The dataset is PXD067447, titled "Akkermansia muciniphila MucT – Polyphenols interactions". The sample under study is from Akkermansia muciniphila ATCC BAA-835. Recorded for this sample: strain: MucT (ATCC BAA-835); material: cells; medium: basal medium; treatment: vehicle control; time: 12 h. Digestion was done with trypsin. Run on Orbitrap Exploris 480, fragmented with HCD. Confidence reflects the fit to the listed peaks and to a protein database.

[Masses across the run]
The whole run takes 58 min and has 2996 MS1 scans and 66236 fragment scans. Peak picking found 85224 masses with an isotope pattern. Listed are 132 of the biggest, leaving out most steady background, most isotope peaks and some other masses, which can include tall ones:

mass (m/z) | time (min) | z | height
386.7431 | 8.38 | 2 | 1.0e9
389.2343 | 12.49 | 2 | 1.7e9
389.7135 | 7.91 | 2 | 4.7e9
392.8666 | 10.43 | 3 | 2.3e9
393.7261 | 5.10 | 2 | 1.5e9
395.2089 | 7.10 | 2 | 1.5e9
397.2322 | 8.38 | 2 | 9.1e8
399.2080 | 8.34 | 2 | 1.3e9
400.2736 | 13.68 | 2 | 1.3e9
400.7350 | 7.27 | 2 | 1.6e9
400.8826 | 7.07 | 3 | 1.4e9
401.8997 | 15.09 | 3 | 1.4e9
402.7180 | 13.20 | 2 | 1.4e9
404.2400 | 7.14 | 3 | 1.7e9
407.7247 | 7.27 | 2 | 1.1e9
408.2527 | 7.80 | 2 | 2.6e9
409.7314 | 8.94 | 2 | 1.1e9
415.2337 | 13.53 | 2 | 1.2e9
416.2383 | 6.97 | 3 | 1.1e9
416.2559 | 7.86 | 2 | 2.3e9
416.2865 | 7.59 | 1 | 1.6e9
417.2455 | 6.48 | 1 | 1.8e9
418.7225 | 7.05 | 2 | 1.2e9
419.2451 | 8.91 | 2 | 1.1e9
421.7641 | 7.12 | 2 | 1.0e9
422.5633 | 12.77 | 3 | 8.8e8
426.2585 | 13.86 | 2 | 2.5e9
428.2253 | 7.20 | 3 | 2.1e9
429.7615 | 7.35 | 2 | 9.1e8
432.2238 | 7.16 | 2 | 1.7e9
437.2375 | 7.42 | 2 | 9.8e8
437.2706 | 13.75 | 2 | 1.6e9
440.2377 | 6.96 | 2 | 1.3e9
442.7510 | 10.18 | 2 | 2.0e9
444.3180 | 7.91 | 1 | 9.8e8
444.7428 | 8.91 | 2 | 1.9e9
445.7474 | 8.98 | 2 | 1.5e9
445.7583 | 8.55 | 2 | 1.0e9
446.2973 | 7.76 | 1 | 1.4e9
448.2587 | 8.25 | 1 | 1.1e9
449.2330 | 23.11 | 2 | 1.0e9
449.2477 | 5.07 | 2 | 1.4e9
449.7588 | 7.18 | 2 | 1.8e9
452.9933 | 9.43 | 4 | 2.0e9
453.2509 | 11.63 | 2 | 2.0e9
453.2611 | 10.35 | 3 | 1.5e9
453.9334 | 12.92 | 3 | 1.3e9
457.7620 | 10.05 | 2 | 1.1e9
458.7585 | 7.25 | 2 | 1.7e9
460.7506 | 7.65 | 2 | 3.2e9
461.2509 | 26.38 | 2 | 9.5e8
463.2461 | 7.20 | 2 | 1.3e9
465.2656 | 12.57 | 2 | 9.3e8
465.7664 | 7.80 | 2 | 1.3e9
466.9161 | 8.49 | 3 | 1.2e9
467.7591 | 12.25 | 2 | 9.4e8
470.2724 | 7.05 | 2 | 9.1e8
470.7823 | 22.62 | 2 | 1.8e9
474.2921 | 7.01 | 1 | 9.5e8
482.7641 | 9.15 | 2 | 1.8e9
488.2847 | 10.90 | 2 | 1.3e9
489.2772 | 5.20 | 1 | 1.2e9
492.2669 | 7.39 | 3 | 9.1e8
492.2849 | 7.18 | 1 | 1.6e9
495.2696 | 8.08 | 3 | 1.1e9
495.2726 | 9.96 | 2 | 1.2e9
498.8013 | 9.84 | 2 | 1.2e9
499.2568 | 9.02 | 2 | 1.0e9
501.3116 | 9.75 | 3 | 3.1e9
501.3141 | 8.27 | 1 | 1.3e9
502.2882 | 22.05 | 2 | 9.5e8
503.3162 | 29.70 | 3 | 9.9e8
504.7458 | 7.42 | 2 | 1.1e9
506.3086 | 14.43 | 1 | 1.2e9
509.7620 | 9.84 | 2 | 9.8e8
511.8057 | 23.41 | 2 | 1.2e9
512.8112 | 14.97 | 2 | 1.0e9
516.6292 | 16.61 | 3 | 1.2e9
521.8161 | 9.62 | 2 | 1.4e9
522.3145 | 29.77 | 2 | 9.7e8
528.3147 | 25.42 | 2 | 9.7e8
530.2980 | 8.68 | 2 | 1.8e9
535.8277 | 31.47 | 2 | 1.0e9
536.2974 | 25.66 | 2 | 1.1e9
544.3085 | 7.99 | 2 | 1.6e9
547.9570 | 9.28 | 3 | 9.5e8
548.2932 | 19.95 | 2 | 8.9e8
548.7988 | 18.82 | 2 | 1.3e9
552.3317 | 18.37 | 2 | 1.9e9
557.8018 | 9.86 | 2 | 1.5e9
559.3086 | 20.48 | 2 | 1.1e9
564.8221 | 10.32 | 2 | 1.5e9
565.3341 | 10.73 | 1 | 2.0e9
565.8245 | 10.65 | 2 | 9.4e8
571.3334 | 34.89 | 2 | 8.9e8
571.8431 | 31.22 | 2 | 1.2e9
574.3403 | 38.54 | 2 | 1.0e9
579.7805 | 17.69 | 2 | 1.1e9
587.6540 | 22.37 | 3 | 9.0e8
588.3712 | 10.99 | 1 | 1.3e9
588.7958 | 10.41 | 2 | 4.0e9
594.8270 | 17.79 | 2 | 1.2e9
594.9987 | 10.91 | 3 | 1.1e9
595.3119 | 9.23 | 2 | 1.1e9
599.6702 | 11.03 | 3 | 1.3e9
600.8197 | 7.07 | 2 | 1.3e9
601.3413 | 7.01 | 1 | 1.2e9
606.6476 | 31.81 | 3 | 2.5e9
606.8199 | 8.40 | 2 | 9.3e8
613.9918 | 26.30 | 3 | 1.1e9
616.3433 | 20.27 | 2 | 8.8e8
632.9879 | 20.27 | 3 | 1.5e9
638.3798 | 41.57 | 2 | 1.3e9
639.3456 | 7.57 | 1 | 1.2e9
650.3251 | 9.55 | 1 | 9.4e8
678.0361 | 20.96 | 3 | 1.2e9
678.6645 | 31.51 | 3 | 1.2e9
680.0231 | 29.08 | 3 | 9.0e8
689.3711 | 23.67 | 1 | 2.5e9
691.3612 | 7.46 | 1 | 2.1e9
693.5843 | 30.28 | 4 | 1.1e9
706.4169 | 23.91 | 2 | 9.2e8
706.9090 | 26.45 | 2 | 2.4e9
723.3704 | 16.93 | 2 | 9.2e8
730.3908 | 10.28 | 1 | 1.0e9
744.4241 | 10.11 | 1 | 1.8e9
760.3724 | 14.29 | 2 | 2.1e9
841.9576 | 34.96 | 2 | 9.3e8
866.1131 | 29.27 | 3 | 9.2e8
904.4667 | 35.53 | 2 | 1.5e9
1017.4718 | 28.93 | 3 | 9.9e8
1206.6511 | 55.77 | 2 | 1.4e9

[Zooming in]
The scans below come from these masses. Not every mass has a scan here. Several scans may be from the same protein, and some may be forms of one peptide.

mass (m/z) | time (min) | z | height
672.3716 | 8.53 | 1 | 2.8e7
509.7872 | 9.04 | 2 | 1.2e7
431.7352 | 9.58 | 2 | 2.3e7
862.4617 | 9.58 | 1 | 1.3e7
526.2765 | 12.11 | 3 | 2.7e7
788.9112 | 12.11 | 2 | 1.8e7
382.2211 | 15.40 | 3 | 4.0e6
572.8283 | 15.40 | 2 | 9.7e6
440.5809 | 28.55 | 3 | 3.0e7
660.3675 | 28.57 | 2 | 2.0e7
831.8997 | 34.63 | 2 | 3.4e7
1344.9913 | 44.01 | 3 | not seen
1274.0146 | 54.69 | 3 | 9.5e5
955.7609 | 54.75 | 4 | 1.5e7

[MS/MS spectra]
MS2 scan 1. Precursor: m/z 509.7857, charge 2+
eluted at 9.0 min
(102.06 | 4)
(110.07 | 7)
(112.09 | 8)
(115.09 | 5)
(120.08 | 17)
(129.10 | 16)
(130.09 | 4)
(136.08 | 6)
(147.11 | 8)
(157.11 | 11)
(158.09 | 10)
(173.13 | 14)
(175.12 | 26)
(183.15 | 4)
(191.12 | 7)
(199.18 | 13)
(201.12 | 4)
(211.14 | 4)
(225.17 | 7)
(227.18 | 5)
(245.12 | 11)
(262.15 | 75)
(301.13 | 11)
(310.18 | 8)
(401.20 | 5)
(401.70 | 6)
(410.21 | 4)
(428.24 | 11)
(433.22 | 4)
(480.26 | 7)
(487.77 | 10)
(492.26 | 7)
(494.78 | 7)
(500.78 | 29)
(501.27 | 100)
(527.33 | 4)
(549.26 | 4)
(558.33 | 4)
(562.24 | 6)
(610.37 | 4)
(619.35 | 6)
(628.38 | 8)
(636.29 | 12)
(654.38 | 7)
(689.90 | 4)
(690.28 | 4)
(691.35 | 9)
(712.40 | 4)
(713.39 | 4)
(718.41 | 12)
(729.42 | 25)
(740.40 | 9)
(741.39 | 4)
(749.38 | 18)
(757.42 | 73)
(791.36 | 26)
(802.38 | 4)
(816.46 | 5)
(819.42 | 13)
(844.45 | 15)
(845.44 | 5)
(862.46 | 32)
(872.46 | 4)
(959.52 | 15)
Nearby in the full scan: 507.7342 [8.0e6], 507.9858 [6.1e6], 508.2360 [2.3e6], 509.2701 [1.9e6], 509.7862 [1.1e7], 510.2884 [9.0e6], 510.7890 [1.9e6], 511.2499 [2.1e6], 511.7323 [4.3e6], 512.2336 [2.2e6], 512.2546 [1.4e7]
Annotated peaks:
175.12	y1
262.15	y2
549.26	y5
636.29	y6
749.38	y7
862.46	y8
527.33	b5
628.38	b6
757.42	b7
844.45	b8
157.11	y1-H2O
158.09	y1-NH3
245.12	y2-NH3
845.44	y8-NH3
610.37	b6-H2O
740.40	b7-NH3
729.42	a7
816.46	a8
500.78	prec-H2O(2+)
501.27	prec-NH3(2+)
173.13	internal-LS-CO
199.18	internal-LL-CO
201.12	internal-LS
227.18	internal-LL
102.06	imm(E)
112.09	imm(R-NH3)
Call: RLLSGTESR
Confidence: secure
Could also be: none
Protein: Vitamin B12-dependent ribonucleotide reductase (Amuc_1970, B2UNR7)

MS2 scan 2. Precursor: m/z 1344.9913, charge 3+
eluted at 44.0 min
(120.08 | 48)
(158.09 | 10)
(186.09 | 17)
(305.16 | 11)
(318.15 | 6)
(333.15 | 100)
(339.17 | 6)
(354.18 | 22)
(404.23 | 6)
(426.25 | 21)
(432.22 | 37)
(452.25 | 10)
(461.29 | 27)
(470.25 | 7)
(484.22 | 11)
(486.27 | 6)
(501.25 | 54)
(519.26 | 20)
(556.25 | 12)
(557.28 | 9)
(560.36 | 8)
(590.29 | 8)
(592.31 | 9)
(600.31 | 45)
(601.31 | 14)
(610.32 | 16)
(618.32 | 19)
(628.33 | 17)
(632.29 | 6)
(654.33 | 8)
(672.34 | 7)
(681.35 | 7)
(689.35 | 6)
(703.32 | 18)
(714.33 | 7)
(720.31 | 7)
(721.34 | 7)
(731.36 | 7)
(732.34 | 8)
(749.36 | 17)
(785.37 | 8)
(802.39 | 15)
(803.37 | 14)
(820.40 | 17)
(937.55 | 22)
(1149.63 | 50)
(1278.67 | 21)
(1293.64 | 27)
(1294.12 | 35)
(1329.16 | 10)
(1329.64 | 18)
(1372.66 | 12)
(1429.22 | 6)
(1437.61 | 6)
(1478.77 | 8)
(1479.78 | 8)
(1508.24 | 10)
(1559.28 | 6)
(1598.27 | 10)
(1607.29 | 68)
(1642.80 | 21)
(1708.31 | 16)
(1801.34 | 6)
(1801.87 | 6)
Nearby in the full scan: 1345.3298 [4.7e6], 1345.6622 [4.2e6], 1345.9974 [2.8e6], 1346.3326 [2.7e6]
Annotated peaks:
461.29	y3
560.36	y4
937.55	y7
1149.63	y9
1278.67	y10
1478.77	y12
1293.64	y22(2+)
1372.66	y24(2+)
1508.24	y27(2+)
1607.29	y29(2+)
1642.80	y30(2+)
1708.31	y31(2+)
186.09	b2
333.15	b3
432.22	b4
519.26	b5
618.32	b6
749.36	b7
820.40	b8
1598.27	y29-H2O(2+)
501.25	b5-H2O
600.31	b6-H2O
731.36	b7-H2O
732.34	b7-NH3
802.39	b8-H2O
803.37	b8-NH3
158.09	a2
305.16	a3
404.23	a4
318.15	internal-SVM
689.35	internal-PDYTLV
720.31	internal-PLGC[Propionamide]YD
120.08	imm(F)
1479.78	y12 iso1
Call: NAFVSVMAPTGTISAPLGC[Propionamide]YDEGTTSIEPDYTLVKWK
Confidence: uncertain
Could also be: none
Protein: Vitamin B12-dependent ribonucleotide reductase (Amuc_1970, B2UNR7), if the peptide is right

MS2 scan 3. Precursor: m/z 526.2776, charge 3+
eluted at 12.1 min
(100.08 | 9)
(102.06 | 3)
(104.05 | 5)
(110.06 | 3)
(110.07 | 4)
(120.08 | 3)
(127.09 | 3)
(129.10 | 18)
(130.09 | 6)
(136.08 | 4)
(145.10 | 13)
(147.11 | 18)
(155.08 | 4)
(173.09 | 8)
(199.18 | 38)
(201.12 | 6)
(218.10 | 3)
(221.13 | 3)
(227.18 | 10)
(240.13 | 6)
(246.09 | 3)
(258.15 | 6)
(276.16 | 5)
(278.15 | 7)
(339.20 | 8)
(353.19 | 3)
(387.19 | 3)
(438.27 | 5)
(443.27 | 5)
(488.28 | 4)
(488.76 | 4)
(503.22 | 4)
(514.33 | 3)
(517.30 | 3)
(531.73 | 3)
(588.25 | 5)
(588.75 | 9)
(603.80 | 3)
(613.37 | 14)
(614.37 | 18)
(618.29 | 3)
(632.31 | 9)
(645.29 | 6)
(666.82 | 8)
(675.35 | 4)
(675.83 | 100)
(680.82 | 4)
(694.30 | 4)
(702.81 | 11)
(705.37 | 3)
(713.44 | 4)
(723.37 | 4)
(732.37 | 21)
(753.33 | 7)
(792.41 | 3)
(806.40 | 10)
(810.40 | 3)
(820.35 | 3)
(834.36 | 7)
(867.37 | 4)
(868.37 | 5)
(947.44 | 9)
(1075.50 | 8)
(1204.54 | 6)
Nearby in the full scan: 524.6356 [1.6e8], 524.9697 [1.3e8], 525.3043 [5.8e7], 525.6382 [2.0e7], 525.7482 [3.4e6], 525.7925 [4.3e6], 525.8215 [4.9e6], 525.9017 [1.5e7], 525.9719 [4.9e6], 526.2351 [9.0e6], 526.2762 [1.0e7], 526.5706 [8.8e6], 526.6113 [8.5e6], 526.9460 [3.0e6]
Annotated peaks:
147.11	y1
276.16	y2
517.30	y4
488.76	y8(2+)
603.80	y10(2+)
632.31	y11(2+)
675.83	y12(2+)
732.37	y13(2+)
227.18	b2
129.10	y1-H2O
130.09	y1-NH3
258.15	y2-H2O
387.19	y3-NH3
666.82	y12-H2O(2+)
723.37	y13-H2O(2+)
199.18	a2
201.12	internal-LS
102.06	imm(E)
Call: LLSGTESRSEIQEK
Confidence: secure
Could also be: none
Protein: Vitamin B12-dependent ribonucleotide reductase (Amuc_1970, B2UNR7)

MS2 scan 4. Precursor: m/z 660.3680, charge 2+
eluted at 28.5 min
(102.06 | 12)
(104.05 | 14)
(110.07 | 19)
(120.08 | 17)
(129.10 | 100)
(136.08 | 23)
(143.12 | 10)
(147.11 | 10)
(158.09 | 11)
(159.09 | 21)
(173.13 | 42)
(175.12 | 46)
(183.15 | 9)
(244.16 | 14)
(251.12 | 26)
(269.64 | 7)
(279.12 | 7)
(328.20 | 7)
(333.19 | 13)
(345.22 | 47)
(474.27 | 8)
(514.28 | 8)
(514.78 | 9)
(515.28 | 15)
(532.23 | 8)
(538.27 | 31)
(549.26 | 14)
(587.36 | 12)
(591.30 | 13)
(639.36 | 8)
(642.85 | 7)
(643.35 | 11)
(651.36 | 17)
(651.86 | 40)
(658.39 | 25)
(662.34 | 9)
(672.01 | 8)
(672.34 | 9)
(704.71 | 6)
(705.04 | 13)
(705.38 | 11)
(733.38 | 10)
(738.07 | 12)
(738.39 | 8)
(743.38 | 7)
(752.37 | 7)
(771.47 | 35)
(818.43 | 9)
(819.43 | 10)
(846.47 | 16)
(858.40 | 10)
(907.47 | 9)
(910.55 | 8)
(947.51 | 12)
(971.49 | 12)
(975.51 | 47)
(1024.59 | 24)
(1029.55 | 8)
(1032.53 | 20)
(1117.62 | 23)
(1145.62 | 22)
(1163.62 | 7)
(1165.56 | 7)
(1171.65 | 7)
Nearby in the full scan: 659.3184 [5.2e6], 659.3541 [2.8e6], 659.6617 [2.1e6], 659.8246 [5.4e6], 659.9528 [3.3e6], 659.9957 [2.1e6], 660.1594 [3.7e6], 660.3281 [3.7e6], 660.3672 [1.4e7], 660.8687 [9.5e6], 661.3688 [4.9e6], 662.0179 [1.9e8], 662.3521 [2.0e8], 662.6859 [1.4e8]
Annotated peaks:
175.12	y1
345.22	y3
474.27	y4
587.36	y5
658.39	y6
771.47	y7
279.12	b2
549.26	b4
662.34	b5
733.38	b6
846.47	b7
975.51	b8
1032.53	b9
1145.62	b10
158.09	y1-NH3
328.20	y3-NH3
910.55	y8-NH3
1024.59	y9-NH3
1171.65	y10-NH3
532.23	b4-NH3
251.12	a2
947.51	a8
1117.62	a10
651.36	prec-H2O(2+)
651.86	prec-NH3(2+)
102.06	imm(E)
104.05	imm(M)
120.08	imm(F)
Call: MFNRLALEGLR
Confidence: secure
Could also be: none
Protein: Vitamin B12-dependent ribonucleotide reductase (Amuc_1970, B2UNR7)

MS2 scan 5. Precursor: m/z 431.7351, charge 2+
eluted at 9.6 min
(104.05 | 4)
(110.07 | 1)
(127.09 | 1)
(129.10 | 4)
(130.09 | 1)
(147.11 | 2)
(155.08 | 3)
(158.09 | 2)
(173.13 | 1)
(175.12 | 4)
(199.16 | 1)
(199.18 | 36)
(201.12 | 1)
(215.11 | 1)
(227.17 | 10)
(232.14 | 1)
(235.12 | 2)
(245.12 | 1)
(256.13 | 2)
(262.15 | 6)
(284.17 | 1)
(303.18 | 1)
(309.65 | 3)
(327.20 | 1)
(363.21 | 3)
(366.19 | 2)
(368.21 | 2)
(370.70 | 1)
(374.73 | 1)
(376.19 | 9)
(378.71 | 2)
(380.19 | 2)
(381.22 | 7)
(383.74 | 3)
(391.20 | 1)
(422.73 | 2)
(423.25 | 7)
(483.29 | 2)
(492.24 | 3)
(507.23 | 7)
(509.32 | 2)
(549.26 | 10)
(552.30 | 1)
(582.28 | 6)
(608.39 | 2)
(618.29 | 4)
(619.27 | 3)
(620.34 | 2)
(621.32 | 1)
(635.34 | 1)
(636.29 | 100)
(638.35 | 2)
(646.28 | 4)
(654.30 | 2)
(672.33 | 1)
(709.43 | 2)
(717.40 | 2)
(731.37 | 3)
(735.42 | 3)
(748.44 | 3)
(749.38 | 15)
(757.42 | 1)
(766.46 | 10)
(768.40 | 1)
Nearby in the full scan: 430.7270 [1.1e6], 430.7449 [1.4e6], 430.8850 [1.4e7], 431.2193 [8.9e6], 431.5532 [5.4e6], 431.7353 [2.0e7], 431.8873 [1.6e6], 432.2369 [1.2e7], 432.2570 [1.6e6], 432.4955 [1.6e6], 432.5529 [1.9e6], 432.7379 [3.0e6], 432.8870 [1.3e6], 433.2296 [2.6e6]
Compared with scan 1, this peptide measures about 156.10 Da lighter. Recurring here: that scan's y1, y2, y5, y6 and y7.
Annotated peaks:
175.12	y1
262.15	y2
391.20	y3
492.24	y4
549.26	y5
636.29	y6
749.38	y7
227.17	b2
158.09	y1-NH3
245.12	y2-NH3
618.29	y6-H2O
619.27	y6-NH3
309.65	y6-H2O(2+)
731.37	y7-H2O
366.19	y7-H2O(2+)
199.18	a2
422.73	prec-H2O(2+)
173.13	internal-LS-CO
201.12	internal-LS
Call: LLSGTESR
Confidence: secure
Could also be: none
Protein: Vitamin B12-dependent ribonucleotide reductase (Amuc_1970, B2UNR7)

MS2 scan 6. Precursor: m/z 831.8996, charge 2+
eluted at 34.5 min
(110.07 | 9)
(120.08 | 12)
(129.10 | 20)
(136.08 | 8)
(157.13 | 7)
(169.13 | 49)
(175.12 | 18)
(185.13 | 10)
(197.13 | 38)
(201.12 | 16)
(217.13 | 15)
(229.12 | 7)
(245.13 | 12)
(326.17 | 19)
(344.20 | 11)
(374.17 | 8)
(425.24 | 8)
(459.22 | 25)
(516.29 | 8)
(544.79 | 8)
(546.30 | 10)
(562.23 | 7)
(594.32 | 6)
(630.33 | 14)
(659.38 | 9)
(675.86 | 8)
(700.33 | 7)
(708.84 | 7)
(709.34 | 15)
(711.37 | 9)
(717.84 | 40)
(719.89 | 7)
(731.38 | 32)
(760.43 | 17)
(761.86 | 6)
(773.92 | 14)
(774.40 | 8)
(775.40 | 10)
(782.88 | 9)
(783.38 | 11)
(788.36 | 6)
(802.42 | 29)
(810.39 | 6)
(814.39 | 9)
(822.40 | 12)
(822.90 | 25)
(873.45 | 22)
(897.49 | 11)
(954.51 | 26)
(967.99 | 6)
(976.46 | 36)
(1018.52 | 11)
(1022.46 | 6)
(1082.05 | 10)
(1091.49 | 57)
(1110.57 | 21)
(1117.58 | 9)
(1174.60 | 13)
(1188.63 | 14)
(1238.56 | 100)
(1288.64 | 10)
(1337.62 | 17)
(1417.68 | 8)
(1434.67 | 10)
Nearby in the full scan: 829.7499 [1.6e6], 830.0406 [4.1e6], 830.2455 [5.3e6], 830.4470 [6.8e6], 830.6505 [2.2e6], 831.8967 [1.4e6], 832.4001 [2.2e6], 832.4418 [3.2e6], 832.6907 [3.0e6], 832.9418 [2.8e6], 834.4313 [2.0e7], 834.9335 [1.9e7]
Annotated peaks:
175.12	y1
516.29	y5
630.33	y6
731.38	y7
802.42	y8
873.45	y9
976.46	y10
1091.49	y11
1238.56	y12
1337.62	y13
1434.67	y14
717.84	y14(2+)
229.12	b2
326.17	b3
425.24	b4
708.84	y14-H2O(2+)
201.12	a2
822.90	prec-H2O(2+)
169.13	internal-PV-CO
197.13	internal-PV
344.20	internal-PVF
459.22	internal-PVFD
562.23	internal-PVFDC
120.08	imm(F)
Call: DLPVFDCAATNGNGIR
Confidence: secure
Could also be: none
Protein: Vitamin B12-dependent ribonucleotide reductase (Amuc_1970, B2UNR7)
Apparently also in the isolation window: IEDPNDANHLTFVAEPFENGYGHTLGNSLR (4+, m/z 832.64): y5 546.30, y6 659.38, y7 760.43, y8 897.49, y9 954.51, y10 1117.58, y11 1174.60, y12 1288.64, y13 1417.68

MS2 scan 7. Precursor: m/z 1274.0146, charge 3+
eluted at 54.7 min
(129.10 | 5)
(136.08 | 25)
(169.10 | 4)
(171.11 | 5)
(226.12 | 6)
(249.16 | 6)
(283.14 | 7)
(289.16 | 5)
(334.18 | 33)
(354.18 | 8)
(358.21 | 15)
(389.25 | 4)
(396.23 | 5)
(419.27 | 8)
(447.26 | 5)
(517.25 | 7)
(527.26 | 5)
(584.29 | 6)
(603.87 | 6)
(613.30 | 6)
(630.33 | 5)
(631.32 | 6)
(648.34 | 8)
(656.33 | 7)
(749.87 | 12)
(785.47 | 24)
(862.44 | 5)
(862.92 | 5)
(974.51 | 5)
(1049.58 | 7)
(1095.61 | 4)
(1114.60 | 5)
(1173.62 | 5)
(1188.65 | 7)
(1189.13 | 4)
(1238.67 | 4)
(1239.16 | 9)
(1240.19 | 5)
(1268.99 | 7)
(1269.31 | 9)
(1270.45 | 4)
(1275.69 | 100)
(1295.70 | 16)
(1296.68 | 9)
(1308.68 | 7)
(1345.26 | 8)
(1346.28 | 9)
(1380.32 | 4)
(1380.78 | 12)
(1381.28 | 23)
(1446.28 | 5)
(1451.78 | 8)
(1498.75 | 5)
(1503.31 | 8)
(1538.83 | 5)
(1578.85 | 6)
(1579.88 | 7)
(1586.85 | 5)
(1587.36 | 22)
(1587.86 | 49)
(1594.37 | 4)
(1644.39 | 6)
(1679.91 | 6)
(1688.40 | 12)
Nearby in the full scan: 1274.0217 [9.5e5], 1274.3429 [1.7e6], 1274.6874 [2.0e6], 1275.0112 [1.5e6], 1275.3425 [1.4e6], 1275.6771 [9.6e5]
Annotated peaks:
389.25	y3
785.47	y6
1238.67	y23(2+)
1586.85	y30(2+)
171.11	b2
334.18	b3
447.26	b4
648.34	b6
129.10	y1-H2O
630.33	b6-H2O
419.27	a4
283.14	internal-NPA
136.08	imm(Y)
1239.16	y23(2+) iso1
Call: VAYISNPANMAVLTADELAVVNGAAHIESIPWLNKK
Confidence: uncertain
Could also be: none
Protein: Vitamin B12-dependent ribonucleotide reductase (Amuc_1970, B2UNR7), if the peptide is right

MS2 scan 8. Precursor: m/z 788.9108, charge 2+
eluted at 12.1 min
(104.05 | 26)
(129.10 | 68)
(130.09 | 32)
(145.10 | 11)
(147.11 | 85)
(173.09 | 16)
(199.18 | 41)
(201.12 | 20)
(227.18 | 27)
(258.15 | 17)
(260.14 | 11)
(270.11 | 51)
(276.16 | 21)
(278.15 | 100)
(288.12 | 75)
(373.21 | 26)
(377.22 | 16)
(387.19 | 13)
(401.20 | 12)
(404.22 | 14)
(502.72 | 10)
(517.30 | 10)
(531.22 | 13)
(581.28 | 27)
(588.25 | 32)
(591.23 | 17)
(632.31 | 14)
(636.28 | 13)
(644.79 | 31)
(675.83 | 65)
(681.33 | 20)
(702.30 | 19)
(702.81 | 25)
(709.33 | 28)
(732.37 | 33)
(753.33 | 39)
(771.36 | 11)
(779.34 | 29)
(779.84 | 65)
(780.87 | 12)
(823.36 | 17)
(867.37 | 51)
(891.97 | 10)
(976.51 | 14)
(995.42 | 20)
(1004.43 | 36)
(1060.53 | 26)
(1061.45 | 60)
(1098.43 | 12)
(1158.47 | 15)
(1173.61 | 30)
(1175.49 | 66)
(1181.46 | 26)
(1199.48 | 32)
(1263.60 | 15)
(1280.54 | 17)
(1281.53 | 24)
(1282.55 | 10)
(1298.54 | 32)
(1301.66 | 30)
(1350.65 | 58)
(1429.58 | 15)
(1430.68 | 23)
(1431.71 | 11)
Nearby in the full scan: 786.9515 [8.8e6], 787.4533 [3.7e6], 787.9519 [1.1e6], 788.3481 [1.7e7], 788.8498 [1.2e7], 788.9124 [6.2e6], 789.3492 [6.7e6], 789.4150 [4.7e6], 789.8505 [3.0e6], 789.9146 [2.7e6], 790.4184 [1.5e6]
Same neutral mass as scan 3, in a different charge state and at about the same time. Shared peaks include scan 3's b2, y1, y2, y4, y11(2+), y12(2+) and y13(2+).
Annotated peaks:
147.11	y1
276.16	y2
404.22	y3
517.30	y4
976.51	y8
1263.60	y11
632.31	y11(2+)
1350.65	y12
675.83	y12(2+)
732.37	y13(2+)
227.18	b2
1060.53	b10
1173.61	b11
1301.66	b12
129.10	y1-H2O
130.09	y1-NH3
258.15	y2-H2O
387.19	y3-NH3
199.18	a2
Call: LLSGTESRSEIQEK
Confidence: secure
Could also be: none
Protein: Vitamin B12-dependent ribonucleotide reductase (Amuc_1970, B2UNR7)
Apparently also in the isolation window: ATDINGHNGDCTVMK (2+, m/z 788.35): b2 173.09, y2 278.15, b3 288.12, y3 377.22, b4 401.20, y5 581.28, b7 709.33, y7 753.33, b8 823.36, y8 867.37, b10 995.42, y9 1004.43, y10 1061.45, b11 1098.43, y11 1175.49, b12 1199.48, b13 1298.54, b14 1429.58

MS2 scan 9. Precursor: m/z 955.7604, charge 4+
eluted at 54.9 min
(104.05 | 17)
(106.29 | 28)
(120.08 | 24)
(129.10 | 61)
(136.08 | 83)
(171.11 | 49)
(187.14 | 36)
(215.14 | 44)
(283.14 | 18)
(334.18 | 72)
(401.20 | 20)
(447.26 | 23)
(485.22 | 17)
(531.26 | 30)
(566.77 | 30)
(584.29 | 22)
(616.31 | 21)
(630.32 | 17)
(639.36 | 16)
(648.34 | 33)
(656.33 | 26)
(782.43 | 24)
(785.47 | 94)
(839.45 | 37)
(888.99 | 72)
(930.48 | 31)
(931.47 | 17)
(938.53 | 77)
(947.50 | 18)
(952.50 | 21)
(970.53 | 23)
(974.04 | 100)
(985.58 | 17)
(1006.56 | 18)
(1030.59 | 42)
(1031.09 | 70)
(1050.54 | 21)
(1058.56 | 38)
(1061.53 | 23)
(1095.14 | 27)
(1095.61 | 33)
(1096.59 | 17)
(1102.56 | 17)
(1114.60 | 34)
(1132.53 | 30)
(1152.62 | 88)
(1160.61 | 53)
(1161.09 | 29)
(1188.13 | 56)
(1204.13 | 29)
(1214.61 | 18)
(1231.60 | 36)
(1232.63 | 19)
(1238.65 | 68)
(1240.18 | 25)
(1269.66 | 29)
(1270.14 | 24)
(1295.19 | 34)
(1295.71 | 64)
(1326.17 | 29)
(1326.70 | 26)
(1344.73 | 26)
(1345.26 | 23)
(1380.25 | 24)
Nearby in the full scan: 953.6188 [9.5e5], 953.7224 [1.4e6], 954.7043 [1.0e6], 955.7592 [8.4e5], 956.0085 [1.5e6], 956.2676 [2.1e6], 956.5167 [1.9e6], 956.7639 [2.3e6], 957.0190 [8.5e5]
Annotated peaks:
785.47	y6
985.58	y8
782.43	y14(2+)
839.45	y15(2+)
888.99	y16(2+)
938.53	y17(2+)
974.04	y18(2+)
1030.59	y19(2+)
1152.62	y21(2+)
1188.13	y22(2+)
1238.65	y23(2+)
1295.19	y24(2+)
1344.73	y25(2+)
1380.25	y26(2+)
171.11	b2
334.18	b3
447.26	b4
648.34	b6
930.48	b9
1061.53	b10
1132.53	b11
1231.60	b12
129.10	y1-H2O
1096.59	y9-H2O
630.32	b6-H2O
1326.70	b13-H2O
187.14	internal-LT-CO
215.14	internal-LT
283.14	internal-NPA
401.20	internal-LTAD
485.22	internal-PANMA
584.29	internal-PANMAV
639.36	internal-PWLNK
104.05	imm(M)
136.08	imm(Y)
1031.09	y19(2+) iso1
Call: VAYISNPANMAVLTADELAVVNGAAHIESIPWLNKK
Confidence: secure
Could also be: none
Protein: Vitamin B12-dependent ribonucleotide reductase (Amuc_1970, B2UNR7)

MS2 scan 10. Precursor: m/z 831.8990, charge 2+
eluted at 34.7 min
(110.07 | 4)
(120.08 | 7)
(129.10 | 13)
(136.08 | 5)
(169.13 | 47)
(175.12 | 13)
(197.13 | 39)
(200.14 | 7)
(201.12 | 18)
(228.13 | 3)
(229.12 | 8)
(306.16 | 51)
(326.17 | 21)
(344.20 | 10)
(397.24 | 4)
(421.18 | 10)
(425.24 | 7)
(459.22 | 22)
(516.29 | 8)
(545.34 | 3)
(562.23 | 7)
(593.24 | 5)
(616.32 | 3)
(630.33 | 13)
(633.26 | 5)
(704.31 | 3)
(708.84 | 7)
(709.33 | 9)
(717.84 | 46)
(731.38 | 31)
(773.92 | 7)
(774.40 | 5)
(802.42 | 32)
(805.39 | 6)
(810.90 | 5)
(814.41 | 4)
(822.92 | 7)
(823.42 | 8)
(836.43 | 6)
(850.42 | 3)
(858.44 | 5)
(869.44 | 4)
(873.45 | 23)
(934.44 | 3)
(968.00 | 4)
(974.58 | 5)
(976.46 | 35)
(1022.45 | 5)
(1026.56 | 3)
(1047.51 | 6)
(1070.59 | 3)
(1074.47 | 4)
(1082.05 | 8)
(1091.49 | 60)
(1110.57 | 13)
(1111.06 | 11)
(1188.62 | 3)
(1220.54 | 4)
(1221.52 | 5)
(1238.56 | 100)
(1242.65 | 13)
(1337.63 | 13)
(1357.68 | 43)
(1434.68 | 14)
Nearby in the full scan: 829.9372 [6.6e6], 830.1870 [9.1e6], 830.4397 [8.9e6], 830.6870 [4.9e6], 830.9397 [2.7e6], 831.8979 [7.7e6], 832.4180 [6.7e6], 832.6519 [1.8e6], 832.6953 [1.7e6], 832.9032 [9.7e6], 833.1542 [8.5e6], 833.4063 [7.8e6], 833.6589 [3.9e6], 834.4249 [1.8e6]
Same precursor as scan 6 and at about the same time. Recurring here: scan 6's y8, y9, y10, y11, y12, y13, y14 and y14(2+).
Annotated peaks:
175.12	y1
516.29	y5
630.33	y6
731.38	y7
802.42	y8
873.45	y9
976.46	y10
1091.49	y11
1238.56	y12
1337.63	y13
1434.68	y14
717.84	y14(2+)
229.12	b2
326.17	b3
425.24	b4
1220.54	y12-H2O
708.84	y14-H2O(2+)
709.33	y14-NH3(2+)
201.12	a2
397.24	a4
169.13	internal-PV-CO
197.13	internal-PV
344.20	internal-PVF
459.22	internal-PVFD
562.23	internal-PVFDC
120.08	imm(F)
Call: DLPVFDCAATNGNGIR
Confidence: secure
Could also be: none
Protein: Vitamin B12-dependent ribonucleotide reductase (Amuc_1970, B2UNR7)
Apparently also in the isolation window: SLMQRLELVGDDMR (2+, m/z 831.92): y2 306.16, y3 421.18, y5 593.24, b5 616.32, y7 805.39, b11 1242.65, b12 1357.68

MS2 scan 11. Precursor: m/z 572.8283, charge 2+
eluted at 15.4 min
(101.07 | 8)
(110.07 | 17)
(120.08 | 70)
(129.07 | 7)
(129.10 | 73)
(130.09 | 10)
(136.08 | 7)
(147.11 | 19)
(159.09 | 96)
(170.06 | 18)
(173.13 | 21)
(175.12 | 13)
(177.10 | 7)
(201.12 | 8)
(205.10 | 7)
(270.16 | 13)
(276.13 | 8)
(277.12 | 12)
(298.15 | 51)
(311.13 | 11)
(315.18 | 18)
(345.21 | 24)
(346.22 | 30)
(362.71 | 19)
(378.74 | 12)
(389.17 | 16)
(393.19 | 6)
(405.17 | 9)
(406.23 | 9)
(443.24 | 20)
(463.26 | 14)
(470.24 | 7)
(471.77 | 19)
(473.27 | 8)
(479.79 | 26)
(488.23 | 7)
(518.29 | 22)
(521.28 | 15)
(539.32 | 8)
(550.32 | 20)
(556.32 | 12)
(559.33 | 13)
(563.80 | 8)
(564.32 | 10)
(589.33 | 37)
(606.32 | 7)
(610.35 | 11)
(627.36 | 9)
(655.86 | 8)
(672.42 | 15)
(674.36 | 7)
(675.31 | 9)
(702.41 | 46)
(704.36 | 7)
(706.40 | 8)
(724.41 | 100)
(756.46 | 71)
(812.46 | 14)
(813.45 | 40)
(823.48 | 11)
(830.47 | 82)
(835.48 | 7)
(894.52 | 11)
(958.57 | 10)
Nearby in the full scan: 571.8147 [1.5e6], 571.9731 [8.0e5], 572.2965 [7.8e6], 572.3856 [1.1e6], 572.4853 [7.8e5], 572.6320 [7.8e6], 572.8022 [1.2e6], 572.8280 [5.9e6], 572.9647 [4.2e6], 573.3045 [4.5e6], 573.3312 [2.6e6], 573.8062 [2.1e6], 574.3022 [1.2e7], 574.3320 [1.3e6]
Annotated peaks:
147.11	y1
518.29	y6
589.33	y7
702.41	y8
830.47	y9
958.57	y10
479.79	y10(2+)
315.18	b2
443.24	b3
556.32	b4
627.36	b5
129.10	y1-H2O
130.09	y1-NH3
812.46	y9-H2O
813.45	y9-NH3
298.15	b2-NH3
564.32	prec-NH3(2+)
101.07	imm(Q)
159.09	imm(W)
Call: WKQLAGGGSLK
Confidence: secure
Could also be: none
Protein: Vitamin B12-dependent ribonucleotide reductase (Amuc_1970, B2UNR7)
Apparently also in the isolation window: AGFEVSTEAVPASHKGK (3+, m/z 572.30): b2 129.07, b3 276.13, b4 405.17, y7 724.41, y8 823.48, y9 894.52

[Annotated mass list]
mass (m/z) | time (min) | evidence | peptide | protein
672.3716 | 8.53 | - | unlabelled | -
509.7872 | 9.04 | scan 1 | RLLSGTESR | Vitamin B12-dependent ribonucleotide reductase (B2UNR7)
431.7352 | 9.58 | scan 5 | LLSGTESR | Vitamin B12-dependent ribonucleotide reductase (B2UNR7)
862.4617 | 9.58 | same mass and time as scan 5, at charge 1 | LLSGTESR | Vitamin B12-dependent ribonucleotide reductase (B2UNR7)
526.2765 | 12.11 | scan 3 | LLSGTESRSEIQEK | Vitamin B12-dependent ribonucleotide reductase (B2UNR7)
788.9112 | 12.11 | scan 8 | LLSGTESRSEIQEK | Vitamin B12-dependent ribonucleotide reductase (B2UNR7)
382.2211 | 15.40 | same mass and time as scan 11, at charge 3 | WKQLAGGGSLK | Vitamin B12-dependent ribonucleotide reductase (B2UNR7)
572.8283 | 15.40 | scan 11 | WKQLAGGGSLK | Vitamin B12-dependent ribonucleotide reductase (B2UNR7)
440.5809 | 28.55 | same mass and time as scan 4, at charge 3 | MFNRLALEGLR | Vitamin B12-dependent ribonucleotide reductase (B2UNR7)
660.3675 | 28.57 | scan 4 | MFNRLALEGLR | Vitamin B12-dependent ribonucleotide reductase (B2UNR7)
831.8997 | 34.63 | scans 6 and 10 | DLPVFDCAATNGNGIR | Vitamin B12-dependent ribonucleotide reductase (B2UNR7)
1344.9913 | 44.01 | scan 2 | NAFVSVMAPTGTISAPLGC[Propionamide]YDEGTTSIEPDYTLVKWK (uncertain) | Vitamin B12-dependent ribonucleotide reductase (B2UNR7), if the peptide is right
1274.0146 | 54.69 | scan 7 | VAYISNPANMAVLTADELAVVNGAAHIESIPWLNKK (uncertain) | Vitamin B12-dependent ribonucleotide reductase (B2UNR7), if the peptide is right
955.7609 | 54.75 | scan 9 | VAYISNPANMAVLTADELAVVNGAAHIESIPWLNKK | Vitamin B12-dependent ribonucleotide reductase (B2UNR7)

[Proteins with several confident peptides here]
- Scans 1, 3, 4, 5, 6, 8, 9, 10 and 11: 7 peptides of Vitamin B12-dependent ribonucleotide reductase (Amuc_1970, B2UNR7). These scans cover residues 719-740 and 795-861 of its 1180 residues. Scans 2 and 7 may belong here too.